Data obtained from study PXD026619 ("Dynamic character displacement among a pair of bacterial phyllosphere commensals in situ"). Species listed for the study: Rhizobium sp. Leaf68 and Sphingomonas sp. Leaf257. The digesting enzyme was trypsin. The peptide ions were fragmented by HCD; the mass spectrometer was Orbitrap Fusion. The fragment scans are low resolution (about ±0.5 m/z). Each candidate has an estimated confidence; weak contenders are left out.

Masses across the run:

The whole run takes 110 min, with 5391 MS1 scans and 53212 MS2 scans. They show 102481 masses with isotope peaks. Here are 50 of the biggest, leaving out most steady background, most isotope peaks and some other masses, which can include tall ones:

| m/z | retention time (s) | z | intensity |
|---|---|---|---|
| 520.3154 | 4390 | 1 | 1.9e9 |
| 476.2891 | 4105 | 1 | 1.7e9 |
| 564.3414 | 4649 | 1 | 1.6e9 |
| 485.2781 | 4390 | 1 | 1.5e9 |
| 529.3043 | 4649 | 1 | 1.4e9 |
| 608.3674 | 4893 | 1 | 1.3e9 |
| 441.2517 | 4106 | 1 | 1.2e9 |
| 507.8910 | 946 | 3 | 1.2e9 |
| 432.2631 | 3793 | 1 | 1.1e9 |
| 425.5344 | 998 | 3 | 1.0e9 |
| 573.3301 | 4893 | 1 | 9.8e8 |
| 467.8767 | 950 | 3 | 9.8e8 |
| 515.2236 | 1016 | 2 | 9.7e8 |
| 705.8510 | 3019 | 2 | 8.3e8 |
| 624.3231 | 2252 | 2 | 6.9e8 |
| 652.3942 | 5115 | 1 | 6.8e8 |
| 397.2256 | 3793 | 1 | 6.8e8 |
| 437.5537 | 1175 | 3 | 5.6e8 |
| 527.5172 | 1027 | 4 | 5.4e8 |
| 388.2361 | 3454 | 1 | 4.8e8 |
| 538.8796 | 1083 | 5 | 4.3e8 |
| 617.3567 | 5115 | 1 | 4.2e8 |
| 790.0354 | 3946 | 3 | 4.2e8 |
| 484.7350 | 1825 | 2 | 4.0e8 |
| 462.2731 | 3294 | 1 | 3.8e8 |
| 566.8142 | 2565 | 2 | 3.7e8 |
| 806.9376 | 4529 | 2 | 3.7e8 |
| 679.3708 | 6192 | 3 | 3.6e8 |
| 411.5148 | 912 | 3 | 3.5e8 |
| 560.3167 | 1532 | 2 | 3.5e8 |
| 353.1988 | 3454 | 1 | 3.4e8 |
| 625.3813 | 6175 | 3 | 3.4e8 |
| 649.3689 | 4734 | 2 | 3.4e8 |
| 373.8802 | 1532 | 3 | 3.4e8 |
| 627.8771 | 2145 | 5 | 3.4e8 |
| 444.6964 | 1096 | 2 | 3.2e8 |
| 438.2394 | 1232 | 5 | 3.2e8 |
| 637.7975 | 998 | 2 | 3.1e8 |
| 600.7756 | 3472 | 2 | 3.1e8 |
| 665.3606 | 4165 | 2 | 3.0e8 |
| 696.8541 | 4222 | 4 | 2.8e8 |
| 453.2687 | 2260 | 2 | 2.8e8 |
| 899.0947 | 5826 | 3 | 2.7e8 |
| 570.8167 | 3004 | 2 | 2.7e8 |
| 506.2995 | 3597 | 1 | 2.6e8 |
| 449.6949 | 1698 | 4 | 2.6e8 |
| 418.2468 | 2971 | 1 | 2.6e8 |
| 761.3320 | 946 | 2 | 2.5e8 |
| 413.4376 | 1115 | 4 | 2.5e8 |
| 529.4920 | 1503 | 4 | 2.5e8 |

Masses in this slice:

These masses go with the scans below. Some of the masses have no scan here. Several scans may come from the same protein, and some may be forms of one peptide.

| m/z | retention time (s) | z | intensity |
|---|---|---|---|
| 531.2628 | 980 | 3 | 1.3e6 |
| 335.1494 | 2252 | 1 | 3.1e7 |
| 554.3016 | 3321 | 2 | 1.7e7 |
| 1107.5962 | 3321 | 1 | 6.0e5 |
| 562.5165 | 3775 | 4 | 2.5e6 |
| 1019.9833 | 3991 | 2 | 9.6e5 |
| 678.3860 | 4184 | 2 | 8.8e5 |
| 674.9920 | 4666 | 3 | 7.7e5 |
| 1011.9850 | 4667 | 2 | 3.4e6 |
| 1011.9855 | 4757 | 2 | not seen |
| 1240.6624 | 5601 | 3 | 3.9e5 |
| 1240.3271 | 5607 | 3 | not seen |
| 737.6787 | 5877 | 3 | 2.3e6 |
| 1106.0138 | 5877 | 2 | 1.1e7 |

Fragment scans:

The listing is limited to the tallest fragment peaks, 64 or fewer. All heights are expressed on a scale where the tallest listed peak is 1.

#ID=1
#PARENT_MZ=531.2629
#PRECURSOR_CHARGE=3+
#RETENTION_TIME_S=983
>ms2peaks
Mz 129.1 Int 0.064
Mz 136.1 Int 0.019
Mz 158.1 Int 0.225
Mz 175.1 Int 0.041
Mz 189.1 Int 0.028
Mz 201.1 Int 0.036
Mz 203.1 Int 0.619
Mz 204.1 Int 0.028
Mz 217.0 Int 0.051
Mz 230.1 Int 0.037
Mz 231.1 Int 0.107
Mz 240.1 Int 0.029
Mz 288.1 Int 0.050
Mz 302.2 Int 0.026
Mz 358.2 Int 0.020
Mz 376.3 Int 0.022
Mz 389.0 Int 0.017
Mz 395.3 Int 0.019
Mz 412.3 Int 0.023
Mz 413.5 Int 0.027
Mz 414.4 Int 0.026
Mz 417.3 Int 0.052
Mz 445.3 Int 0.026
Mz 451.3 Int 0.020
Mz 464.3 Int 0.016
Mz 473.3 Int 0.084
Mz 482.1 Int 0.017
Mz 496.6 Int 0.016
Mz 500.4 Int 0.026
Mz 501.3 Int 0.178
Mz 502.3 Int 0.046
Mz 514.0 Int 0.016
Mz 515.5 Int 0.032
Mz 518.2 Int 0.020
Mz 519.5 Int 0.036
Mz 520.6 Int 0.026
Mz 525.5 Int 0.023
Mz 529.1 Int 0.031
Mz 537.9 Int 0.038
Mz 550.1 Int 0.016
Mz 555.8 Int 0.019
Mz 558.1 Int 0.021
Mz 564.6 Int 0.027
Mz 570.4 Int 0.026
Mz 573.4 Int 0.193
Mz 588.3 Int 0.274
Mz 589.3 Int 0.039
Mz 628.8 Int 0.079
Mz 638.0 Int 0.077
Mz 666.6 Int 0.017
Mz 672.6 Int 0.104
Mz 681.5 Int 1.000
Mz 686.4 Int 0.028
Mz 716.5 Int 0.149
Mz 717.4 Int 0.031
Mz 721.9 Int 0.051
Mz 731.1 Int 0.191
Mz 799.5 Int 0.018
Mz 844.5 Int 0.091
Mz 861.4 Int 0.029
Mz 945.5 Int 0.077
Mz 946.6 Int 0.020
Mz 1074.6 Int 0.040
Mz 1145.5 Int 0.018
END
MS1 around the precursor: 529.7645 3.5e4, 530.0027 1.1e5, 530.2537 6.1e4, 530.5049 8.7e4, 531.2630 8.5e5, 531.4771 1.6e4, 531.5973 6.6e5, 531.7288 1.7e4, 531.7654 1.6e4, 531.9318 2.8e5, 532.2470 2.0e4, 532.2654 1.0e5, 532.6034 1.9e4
Explained peaks: 175.1 -> y1 +R | 501.3 -> y4 +PTQ | 588.3 -> y5 +S | 716.5 -> y6 +K | 844.5 -> y7 +Q | 945.5 -> y8 +T | 473.3 -> y8(2+) | 1074.6 -> y9 +E | 573.4 -> y10(2+) +A | 638.0 -> y11(2+) +E | 681.5 -> y12(2+) +S | 731.1 -> y13(2+) +V | 231.1 -> b2 +MV | 518.2 -> b5 +SEA | 158.1 -> y1-17 | 570.4 -> y5-18 | 628.8 -> y11-18(2+) | 672.6 -> y12-18(2+) | 721.9 -> y13-18(2+) | 203.1 -> a2 | 502.3 -> y4+i | 589.3 -> y5+i | 717.4 -> y6+i | 946.6 -> y8+i
Putative peptide: MVSEAETQKSPTQR
Assignment confidence: confident
Protein: P-type Zn(2+) transporter (HKX05_16030, A0A7Y7QYE9, Sphingomonas sanguinis)

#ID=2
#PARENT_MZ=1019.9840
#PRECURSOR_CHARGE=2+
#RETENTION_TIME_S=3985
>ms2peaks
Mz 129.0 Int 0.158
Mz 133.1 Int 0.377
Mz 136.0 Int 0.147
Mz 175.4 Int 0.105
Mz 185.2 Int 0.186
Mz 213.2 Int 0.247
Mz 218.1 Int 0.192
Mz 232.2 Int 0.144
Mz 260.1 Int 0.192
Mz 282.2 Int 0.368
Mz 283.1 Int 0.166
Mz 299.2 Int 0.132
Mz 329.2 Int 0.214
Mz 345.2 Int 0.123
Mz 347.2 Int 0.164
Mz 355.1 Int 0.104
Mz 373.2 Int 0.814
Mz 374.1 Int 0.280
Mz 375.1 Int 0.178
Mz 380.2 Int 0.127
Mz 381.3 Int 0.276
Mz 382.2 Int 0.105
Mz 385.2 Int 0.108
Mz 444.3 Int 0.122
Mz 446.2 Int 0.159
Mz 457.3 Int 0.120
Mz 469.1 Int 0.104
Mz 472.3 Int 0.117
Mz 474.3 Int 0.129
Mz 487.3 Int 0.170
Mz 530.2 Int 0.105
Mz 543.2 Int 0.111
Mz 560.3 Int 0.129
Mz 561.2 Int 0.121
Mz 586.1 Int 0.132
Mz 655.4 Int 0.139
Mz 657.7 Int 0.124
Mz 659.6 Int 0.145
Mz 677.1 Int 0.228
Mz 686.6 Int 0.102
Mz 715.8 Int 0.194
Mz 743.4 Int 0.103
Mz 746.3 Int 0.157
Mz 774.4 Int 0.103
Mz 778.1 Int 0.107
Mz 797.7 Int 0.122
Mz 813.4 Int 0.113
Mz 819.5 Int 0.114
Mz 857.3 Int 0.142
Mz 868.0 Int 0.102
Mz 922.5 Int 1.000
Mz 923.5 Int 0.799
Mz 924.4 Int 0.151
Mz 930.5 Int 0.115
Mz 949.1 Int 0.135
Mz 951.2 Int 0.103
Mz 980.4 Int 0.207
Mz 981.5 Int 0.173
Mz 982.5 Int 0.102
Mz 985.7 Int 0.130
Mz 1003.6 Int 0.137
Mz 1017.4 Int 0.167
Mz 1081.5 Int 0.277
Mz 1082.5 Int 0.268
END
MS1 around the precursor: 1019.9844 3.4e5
Explained peaks: 218.1 -> y2 +AK | 347.2 -> y3 +E | 446.2 -> y4 +V | 561.2 -> y5 +D | 980.4 -> y10 | 1081.5 -> y11 +T | 213.2 -> b2 +VL | 373.2 -> b3 +C(+57.02) | 472.3 -> b4 +V | 329.2 -> y3-18 | 355.1 -> b3-18 | 655.4 -> b7-18 | 185.2 -> a2 | 345.2 -> a3 | 444.3 -> a4 | 930.5 -> a9 | 374.1 -> b3+i
Putative peptide: VLC(+57.02)VGGSWVTGGSM(+15.99)ADVEAK
Assignment confidence: confident
Protein: 2-dehydro-3-deoxy-phosphogluconate aldolase (eda, A0ABU5LP26, Sphingomonas sanguinis)

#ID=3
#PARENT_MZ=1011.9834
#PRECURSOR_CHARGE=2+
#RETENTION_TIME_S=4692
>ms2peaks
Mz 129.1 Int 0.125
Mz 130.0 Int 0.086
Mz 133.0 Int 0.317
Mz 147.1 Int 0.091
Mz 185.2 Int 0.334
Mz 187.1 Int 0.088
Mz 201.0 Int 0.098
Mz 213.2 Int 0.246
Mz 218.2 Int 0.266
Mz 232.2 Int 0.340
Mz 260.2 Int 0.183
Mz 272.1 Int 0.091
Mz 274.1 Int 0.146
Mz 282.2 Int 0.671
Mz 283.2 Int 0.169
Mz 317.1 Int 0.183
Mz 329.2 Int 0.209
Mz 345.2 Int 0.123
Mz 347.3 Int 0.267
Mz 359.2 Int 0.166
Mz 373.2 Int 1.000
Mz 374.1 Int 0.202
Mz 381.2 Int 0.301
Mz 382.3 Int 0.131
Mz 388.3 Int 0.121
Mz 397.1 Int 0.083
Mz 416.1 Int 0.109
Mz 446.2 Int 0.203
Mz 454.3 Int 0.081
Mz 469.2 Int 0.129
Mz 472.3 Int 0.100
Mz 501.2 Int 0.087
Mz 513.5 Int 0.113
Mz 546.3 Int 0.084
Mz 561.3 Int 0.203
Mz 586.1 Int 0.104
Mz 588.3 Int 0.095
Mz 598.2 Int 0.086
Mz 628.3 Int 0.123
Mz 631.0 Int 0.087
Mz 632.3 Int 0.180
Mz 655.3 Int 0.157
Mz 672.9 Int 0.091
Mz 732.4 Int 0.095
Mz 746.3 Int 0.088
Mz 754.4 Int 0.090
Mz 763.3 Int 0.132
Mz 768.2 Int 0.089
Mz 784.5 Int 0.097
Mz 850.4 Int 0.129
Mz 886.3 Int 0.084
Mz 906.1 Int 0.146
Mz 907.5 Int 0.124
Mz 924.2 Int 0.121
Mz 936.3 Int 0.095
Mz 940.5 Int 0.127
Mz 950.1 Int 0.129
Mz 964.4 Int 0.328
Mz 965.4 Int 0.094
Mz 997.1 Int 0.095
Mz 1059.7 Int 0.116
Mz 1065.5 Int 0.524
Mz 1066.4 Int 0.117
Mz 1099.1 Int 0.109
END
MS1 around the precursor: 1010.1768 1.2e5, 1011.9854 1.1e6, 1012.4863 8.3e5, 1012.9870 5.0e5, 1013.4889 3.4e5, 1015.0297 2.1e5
Against scan 2, this peptide measures about 16.00 Da lighter. The peaks in common include scan 2's b2, b3, b4, y2, y3, y4 and y5. Moved by the same mass: that scan's y10 to 964.4, y11 to 1065.5.
Explained peaks: 147.1 -> y1 +K | 218.2 -> y2 +A | 347.3 -> y3 +E | 446.2 -> y4 +V | 561.3 -> y5 +D | 632.3 -> y6 +A | 763.3 -> y7 +M | 850.4 -> y8 +S | 907.5 -> y9 +G | 964.4 -> y10 +G | 1065.5 -> y11 +T | 906.1 -> y18(2+) | 213.2 -> b2 +VL | 373.2 -> b3 +C(+57.02) | 472.3 -> b4 +V | 1059.7 -> b10 | 129.1 -> y1-18 | 329.2 -> y3-18 | 746.3 -> y7-17 | 454.3 -> b4-18 | 655.3 -> b7-18 | 940.5 -> b9-18 | 185.2 -> a2 | 345.2 -> a3 | 501.2 -> a5 | 374.1 -> b3+i | 965.4 -> y10+i | 1066.4 -> y11+i
Putative peptide: VLC(+57.02)VGGSWVTGGSMADVEAK
Assignment confidence: confident
Protein: 2-dehydro-3-deoxy-phosphogluconate aldolase (eda, A0ABU5LP26, Sphingomonas sanguinis)

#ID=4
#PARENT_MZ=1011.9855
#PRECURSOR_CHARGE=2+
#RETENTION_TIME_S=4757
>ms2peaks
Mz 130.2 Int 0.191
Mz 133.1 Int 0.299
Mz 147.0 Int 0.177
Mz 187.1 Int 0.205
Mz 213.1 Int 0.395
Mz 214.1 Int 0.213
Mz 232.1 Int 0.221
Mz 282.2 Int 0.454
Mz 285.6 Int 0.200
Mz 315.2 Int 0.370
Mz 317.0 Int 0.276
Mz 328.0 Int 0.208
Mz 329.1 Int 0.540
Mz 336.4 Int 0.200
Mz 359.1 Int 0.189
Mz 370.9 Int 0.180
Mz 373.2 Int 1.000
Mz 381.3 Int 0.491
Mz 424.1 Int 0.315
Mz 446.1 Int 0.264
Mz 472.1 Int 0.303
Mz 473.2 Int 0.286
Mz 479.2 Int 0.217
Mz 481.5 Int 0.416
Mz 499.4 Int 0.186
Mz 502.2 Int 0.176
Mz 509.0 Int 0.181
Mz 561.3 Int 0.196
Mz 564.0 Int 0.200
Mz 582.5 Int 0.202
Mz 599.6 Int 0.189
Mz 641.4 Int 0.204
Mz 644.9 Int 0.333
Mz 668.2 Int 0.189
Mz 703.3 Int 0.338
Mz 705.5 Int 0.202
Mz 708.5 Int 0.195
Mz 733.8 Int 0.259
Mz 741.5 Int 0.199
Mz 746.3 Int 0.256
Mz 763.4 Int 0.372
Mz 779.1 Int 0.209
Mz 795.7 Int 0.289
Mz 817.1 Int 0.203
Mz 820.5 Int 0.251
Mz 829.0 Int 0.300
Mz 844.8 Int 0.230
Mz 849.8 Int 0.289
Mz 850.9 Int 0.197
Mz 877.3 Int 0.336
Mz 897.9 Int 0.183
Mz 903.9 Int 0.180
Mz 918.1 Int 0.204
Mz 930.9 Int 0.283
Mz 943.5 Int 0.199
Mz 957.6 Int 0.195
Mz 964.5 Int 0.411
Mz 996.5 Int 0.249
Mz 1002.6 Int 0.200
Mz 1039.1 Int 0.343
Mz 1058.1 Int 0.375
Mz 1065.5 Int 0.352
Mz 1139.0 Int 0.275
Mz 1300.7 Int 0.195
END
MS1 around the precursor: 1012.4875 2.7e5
Same precursor as scan 3. Recurring here: scan 3's b3, b4, y1, y4, y5, y7, y10 and y11.
Explained peaks: 147.0 -> y1 +K | 446.1 -> y4 +VEA | 561.3 -> y5 +D | 763.4 -> y7 +MA | 964.5 -> y10 +GGS | 1065.5 -> y11 +T | 213.1 -> b2 +VL | 373.2 -> b3 +C(+57.02) | 472.1 -> b4 +V | 130.2 -> y1-17 | 329.1 -> y3-18 | 746.3 -> y7-17
Putative peptide: VLC(+57.02)VGGSWVTGGSMADVEAK
Assignment confidence: confident
Protein: 2-dehydro-3-deoxy-phosphogluconate aldolase (eda, A0ABU5LP26, Sphingomonas sanguinis)

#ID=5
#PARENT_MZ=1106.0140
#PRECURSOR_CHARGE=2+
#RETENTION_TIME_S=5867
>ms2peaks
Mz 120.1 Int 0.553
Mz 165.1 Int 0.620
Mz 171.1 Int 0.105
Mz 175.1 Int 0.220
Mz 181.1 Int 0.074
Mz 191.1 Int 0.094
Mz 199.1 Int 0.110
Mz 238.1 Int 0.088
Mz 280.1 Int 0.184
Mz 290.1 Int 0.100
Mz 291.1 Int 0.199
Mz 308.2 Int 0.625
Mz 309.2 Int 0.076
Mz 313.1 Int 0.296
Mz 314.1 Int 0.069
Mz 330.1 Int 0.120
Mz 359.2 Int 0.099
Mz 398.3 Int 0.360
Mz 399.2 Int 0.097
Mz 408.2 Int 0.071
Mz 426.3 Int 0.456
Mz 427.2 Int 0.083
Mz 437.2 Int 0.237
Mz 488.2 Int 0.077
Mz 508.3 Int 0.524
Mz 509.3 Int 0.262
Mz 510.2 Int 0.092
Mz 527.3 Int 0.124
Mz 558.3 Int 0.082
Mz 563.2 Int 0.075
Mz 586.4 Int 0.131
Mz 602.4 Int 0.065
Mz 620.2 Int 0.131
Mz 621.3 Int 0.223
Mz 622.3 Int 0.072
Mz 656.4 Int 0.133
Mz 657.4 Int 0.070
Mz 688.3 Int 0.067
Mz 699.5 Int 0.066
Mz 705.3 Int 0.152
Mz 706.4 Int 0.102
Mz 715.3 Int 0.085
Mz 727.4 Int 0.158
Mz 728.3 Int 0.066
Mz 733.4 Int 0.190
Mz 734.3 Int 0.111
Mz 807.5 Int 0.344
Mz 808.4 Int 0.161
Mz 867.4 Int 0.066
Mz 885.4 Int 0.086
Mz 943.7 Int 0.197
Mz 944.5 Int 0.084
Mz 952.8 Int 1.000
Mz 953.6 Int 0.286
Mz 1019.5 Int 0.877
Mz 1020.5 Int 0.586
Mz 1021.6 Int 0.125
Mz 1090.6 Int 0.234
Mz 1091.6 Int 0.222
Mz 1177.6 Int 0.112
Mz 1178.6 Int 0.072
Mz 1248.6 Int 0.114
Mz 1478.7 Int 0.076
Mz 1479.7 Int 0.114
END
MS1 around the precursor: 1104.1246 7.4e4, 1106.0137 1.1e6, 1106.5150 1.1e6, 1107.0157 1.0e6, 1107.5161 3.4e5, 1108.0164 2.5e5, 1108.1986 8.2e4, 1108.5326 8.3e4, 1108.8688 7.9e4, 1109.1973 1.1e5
Explained peaks: 175.1 -> y1 +R | 437.2 -> y3 +FD | 508.3 -> y4 +A | 621.3 -> y5 +L | 807.5 -> y6 +W | 1019.5 -> y8 +PD | 1090.6 -> y9 +A | 1177.6 -> y10 +S | 1248.6 -> y11 +A | 1478.7 -> y13 +TE | 952.8 -> y18(2+) | 308.2 -> b2 +FC(+57.02) | 563.2 -> b5 +PTG | 620.2 -> b6 +G | 733.4 -> b7 +I | 943.7 -> y18-18(2+) | 488.2 -> b4-18 | 602.4 -> b6-18 | 715.3 -> b7-18 | 280.1 -> a2 | 705.3 -> a7 | 290.1 -> b2-18 or y2 | 622.3 -> y5+i | 734.3 -> b7+i | 808.4 -> y6+i | 1020.5 -> y8+i | 1178.6 -> y10+i
Putative peptide: FC(+57.02)PTGGITEASAPDWLAFDR
Assignment confidence: confident
Protein: 2-dehydro-3-deoxy-phosphogluconate aldolase (eda, A0ABU5LP26, Sphingomonas sanguinis)

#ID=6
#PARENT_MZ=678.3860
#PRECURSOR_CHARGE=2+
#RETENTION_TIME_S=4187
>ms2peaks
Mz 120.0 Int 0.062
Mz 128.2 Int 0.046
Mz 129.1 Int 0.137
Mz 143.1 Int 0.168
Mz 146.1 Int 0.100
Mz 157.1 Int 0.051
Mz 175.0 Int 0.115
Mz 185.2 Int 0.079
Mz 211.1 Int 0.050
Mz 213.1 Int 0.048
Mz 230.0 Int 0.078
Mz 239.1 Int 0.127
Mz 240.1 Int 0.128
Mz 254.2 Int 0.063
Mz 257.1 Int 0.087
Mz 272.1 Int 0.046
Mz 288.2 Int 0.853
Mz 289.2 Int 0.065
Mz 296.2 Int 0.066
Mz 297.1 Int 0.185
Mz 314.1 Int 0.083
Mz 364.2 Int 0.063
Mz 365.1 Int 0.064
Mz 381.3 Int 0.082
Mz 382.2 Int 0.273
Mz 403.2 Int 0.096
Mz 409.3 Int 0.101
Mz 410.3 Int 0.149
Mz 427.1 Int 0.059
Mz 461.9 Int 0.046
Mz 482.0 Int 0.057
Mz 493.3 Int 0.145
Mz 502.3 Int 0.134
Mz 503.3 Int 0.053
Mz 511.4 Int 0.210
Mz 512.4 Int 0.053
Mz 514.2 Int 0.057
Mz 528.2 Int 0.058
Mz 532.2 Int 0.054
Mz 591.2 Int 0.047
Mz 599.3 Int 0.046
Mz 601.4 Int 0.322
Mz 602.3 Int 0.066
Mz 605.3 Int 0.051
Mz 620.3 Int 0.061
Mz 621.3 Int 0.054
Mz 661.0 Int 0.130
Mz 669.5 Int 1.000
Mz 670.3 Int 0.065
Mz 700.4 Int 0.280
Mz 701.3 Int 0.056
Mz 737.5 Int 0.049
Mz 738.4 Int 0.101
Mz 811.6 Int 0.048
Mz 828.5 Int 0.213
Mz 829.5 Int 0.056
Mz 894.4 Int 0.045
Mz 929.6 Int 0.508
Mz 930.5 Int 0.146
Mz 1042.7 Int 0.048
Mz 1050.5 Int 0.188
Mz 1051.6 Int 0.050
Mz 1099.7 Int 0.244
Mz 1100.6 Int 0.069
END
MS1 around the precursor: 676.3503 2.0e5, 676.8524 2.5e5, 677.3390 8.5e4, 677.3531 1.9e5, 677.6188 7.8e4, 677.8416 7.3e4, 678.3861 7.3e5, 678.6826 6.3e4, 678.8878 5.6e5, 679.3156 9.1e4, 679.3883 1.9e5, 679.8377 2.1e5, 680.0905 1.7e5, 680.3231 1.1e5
Explained peaks: 175.0 -> y1 +R | 288.2 -> y2 +L | 403.2 -> y3 +D | 502.3 -> y4 +V | 601.4 -> y5 +V | 700.4 -> y6 +V | 828.5 -> y7 +Q | 929.6 -> y8 +T | 1042.7 -> y9 +I | 1099.7 -> y10 +G | 257.1 -> b2 +QQ | 314.1 -> b3 +G | 427.1 -> b4 +I | 528.2 -> b5 +T | 157.1 -> y1-18 | 811.6 -> y7-17 | 239.1 -> b2-18 | 240.1 -> b2-17 | 296.2 -> b3-18 | 297.1 -> b3-17 | 409.3 -> b4-18 | 410.3 -> b4-17 | 511.4 -> b5-17 | 737.5 -> b7-18 | 738.4 -> b7-17 | 1050.5 -> b10-18 | 669.5 -> precursor-18(2+) | 503.3 -> y4+i | 512.4 -> b5-17+i | 602.3 -> y5+i | 701.3 -> y6+i | 829.5 -> y7+i | 930.5 -> y8+i | 1100.6 -> y10+i
Putative peptide: QQGITQVVVDLR
Assignment confidence: confident
Protein: S41 family peptidase (N4G62_15700, A0ABU5LU55, Sphingomonas sanguinis)

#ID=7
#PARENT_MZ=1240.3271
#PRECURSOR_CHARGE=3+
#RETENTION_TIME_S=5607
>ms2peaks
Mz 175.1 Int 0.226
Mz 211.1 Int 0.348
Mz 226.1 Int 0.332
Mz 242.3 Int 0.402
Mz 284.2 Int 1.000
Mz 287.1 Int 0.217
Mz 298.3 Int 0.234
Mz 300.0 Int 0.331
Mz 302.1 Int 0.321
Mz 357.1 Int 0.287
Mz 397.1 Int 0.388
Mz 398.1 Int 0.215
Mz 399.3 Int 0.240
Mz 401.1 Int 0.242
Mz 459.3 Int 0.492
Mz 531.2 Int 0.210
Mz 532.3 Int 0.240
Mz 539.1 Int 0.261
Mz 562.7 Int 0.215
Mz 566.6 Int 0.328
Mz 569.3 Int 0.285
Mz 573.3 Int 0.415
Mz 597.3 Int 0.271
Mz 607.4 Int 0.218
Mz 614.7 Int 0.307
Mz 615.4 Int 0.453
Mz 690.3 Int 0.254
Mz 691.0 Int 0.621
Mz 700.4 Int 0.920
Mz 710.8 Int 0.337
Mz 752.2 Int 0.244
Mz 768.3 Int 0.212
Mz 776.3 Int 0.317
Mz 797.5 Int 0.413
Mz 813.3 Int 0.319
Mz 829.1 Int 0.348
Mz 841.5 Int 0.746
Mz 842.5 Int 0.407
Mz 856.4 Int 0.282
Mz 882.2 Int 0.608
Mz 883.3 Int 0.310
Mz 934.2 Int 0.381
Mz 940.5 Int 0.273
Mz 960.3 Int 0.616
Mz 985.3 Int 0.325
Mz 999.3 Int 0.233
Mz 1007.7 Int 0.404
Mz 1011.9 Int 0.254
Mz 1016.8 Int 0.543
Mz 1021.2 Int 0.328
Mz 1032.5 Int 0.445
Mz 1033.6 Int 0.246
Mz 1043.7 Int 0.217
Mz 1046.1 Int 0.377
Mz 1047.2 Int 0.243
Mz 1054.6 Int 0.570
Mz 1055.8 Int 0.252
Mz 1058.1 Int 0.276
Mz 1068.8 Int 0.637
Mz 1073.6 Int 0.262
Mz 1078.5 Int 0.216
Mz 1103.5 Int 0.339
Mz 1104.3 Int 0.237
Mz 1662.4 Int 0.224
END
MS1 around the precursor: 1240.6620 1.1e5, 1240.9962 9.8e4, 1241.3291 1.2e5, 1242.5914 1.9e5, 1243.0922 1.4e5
Explained peaks: 175.1 -> y1 +R | 459.3 -> y5 | 841.5 -> y9 | 940.5 -> y10 +V | 1068.8 -> y11 +K | 690.3 -> y14(2+) +PVD | 934.2 -> y19(2+) | 1032.5 -> y21(2+) +PV | 211.1 -> b2 +LP | 397.1 -> b4 +AD | 700.4 -> b7 +GFV | 813.3 -> b8 +I | 1054.6 -> b11-18 | 842.5 -> y9+i
Putative peptide: LPADGFVITGTSAINQAPVTGESIPVDKVPVADAAAAR
Assignment confidence: probable
Protein: P-type Zn(2+) transporter (HKX05_16030, A0A7Y7QYE9, Sphingomonas sanguinis)

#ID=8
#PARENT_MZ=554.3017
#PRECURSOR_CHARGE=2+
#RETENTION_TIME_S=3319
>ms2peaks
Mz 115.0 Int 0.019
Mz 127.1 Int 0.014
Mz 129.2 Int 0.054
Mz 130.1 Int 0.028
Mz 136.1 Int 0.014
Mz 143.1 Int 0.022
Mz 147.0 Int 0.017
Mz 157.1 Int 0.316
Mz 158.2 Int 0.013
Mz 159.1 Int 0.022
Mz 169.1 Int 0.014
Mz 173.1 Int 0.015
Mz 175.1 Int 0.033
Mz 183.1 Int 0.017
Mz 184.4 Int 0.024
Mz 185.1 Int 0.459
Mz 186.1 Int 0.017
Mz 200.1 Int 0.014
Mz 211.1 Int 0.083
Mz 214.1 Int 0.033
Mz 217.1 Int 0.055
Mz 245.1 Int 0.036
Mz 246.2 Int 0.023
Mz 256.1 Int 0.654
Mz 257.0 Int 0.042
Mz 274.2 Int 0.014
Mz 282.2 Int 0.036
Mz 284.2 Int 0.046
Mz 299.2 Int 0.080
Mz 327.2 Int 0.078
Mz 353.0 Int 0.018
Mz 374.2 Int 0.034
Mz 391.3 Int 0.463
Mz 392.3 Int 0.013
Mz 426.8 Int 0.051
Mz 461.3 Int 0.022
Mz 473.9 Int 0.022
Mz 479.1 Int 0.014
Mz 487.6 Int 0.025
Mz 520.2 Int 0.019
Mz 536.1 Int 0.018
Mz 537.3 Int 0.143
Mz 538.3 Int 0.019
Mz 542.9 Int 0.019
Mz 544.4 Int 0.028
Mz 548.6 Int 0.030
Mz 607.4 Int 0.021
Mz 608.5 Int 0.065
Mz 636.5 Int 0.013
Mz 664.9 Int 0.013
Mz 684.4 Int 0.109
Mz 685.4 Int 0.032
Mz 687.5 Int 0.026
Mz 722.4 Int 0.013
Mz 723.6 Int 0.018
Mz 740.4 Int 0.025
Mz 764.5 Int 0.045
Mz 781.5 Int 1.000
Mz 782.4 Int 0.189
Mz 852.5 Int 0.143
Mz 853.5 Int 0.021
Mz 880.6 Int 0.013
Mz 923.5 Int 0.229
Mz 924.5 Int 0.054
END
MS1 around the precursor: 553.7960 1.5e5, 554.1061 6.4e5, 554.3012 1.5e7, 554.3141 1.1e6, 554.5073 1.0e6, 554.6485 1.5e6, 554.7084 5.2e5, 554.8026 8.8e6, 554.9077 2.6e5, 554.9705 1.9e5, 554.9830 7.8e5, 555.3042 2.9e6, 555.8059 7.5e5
Explained peaks: 175.1 -> y1 +R | 246.2 -> y2 +A | 374.2 -> y3 +Q | 537.3 -> y4 +Y | 684.4 -> y5 +F | 781.5 -> y6 +P | 391.3 -> y6(2+) | 852.5 -> y7 +A | 426.8 -> y7(2+) | 923.5 -> y8 +A | 185.1 -> b2 +AL | 256.1 -> b3 +A | 327.2 -> b4 +A | 764.5 -> y6-17 | 157.1 -> a2 | 299.2 -> a4 | 538.3 -> y4+i | 685.4 -> y5+i | 782.4 -> y6+i | 853.5 -> y7+i | 924.5 -> y8+i
Putative peptide: ALAAPFYQAR
Assignment confidence: confident
Protein: 2-dehydro-3-deoxy-phosphogluconate aldolase (eda, A0ABU5LP26, Sphingomonas sanguinis)

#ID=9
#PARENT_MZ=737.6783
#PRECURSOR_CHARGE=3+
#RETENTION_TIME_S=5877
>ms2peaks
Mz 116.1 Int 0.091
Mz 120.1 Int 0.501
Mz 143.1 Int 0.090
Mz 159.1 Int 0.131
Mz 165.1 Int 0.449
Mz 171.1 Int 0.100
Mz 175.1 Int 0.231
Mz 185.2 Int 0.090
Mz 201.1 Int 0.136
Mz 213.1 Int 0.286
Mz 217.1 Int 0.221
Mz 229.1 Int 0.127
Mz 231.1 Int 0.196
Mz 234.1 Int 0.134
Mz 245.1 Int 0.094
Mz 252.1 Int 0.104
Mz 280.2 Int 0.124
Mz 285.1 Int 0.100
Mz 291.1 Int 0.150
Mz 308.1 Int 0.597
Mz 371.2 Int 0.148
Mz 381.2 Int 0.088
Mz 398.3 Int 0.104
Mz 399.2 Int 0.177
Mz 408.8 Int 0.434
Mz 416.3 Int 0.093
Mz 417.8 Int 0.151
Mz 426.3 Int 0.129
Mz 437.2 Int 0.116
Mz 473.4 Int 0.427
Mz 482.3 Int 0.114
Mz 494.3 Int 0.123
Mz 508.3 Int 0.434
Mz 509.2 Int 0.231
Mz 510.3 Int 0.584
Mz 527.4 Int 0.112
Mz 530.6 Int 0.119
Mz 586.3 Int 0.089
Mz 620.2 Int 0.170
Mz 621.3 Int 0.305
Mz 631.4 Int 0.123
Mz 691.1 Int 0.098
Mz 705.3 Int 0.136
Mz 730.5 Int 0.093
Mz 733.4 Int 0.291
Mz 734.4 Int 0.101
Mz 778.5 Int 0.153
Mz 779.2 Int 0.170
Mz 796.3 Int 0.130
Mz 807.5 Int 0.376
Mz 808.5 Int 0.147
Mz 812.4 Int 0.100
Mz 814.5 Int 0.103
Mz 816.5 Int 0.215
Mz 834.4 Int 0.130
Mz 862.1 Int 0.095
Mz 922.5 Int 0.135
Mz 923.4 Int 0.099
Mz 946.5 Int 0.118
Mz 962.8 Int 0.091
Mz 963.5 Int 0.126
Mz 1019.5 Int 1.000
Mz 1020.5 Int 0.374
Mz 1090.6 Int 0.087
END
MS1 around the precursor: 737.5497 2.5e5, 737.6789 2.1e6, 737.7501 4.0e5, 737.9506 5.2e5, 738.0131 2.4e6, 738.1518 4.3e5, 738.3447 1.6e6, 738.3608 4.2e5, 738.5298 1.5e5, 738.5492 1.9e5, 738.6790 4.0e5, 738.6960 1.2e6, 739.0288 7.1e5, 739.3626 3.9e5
Same neutral mass as scan 5, at another charge and at about the same time. Recurring here: that scan's b7, y1, y3, y4, y5, y6, y8 and y9.
Explained peaks: 175.1 -> y1 +R | 437.2 -> y3 +FD | 508.3 -> y4 +A | 621.3 -> y5 +L | 807.5 -> y6 +W | 922.5 -> y7 +D | 1019.5 -> y8 +P | 510.3 -> y8(2+) | 1090.6 -> y9 +A | 308.1 -> b2 +FC(+57.02) | 620.2 -> b6 | 733.4 -> b7 +I | 834.4 -> b8 +T | 963.5 -> b9 +E | 280.2 -> a2 | 705.3 -> a7 | 796.3 -> y14(2+) or b15(2+) | 120.1 -> imm. F | 159.1 -> imm. W | 734.4 -> b7+i | 808.5 -> y6+i | 923.4 -> y7+i | 1020.5 -> y8+i
Putative peptide: FC(+57.02)PTGGITEASAPDWLAFDR
Assignment confidence: confident
Protein: 2-dehydro-3-deoxy-phosphogluconate aldolase (eda, A0ABU5LP26, Sphingomonas sanguinis)

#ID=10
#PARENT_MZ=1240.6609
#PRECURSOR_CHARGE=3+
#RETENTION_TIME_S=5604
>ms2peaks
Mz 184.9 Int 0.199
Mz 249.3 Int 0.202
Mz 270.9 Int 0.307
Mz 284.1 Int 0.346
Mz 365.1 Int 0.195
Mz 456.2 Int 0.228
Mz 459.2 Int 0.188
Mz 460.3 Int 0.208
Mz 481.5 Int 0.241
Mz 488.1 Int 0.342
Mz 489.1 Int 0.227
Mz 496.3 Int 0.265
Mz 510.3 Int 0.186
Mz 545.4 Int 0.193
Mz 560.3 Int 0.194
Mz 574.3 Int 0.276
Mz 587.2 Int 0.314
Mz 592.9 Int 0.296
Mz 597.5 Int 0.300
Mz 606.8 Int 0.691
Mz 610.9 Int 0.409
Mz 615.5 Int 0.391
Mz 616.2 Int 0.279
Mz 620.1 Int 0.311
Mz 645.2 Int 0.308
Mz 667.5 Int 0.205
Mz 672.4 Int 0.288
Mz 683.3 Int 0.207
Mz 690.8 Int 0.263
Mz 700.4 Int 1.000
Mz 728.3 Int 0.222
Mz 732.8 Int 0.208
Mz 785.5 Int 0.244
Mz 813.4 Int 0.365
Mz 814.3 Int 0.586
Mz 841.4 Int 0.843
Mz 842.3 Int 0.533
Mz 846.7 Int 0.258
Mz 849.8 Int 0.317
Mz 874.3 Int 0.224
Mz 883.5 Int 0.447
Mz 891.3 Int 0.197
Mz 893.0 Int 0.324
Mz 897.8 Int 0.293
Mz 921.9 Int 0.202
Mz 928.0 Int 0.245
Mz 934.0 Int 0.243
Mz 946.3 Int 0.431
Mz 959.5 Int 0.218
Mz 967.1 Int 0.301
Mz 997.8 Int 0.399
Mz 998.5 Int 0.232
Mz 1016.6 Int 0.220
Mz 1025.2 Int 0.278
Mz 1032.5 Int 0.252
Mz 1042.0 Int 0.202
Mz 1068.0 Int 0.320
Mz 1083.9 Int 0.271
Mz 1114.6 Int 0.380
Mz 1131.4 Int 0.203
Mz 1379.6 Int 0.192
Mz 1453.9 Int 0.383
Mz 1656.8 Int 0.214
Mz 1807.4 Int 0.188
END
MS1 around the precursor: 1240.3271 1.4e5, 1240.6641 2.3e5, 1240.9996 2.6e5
Explained peaks: 459.2 -> y5 | 574.3 -> y6 +D | 645.2 -> y7 +A | 841.4 -> y9 +PV | 1379.6 -> y14 | 934.0 -> y19(2+) | 1032.5 -> y21(2+) +PV | 1068.0 -> y22(2+) +A | 1453.9 -> y30(2+) | 700.4 -> b7 | 813.4 -> b8 +I | 1656.8 -> b17 | 672.4 -> b14(2+) or a7 | 883.5 -> y18(2+) or y27(3+) | 842.3 -> y9+i
Putative peptide: LPADGFVITGTSAINQAPVTGESIPVDKVPVADAAAAR picked at isotope +1
Assignment confidence: probable
Protein: P-type Zn(2+) transporter (HKX05_16030, A0A7Y7QYE9, Sphingomonas sanguinis)

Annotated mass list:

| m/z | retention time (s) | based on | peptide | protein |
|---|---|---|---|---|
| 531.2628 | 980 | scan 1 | MVSEAETQKSPTQR | P-type Zn(2+) transporter (A0A7Y7QYE9) |
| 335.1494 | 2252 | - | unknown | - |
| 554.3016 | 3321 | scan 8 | ALAAPFYQAR | eda |
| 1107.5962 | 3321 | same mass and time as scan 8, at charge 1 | ALAAPFYQAR | eda |
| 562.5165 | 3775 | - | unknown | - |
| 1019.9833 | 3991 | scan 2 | VLC(+57.02)VGGSWVTGGSM(+15.99)ADVEAK | eda |
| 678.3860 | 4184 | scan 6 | QQGITQVVVDLR | S41 family peptidase (A0ABU5LU55) |
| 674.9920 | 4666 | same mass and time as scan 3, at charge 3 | VLC(+57.02)VGGSWVTGGSMADVEAK | eda |
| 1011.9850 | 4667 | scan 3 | VLC(+57.02)VGGSWVTGGSMADVEAK | eda |
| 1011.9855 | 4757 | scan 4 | VLC(+57.02)VGGSWVTGGSMADVEAK | eda |
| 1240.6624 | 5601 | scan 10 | LPADGFVITGTSAINQAPVTGESIPVDKVPVADAAAAR picked at isotope +1 | P-type Zn(2+) transporter (A0A7Y7QYE9) |
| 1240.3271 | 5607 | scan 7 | LPADGFVITGTSAINQAPVTGESIPVDKVPVADAAAAR | P-type Zn(2+) transporter (A0A7Y7QYE9) |
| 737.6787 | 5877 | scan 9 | FC(+57.02)PTGGITEASAPDWLAFDR | eda |
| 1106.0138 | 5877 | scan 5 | FC(+57.02)PTGGITEASAPDWLAFDR | eda |

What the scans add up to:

- Scans 1, 7 and 10: 2 peptides of P-type Zn(2+) transporter (HKX05_16030, A0A7Y7QYE9, Sphingomonas sanguinis). These scans cover residues 337-374 and 416-429 of its 833 residues.
- Scans 2, 3, 4, 5, 8 and 9: 3 peptides of 2-dehydro-3-deoxy-phosphogluconate aldolase (eda, A0ABU5LP26, Sphingomonas sanguinis). These scans cover residues 143-192 of its 201 residues.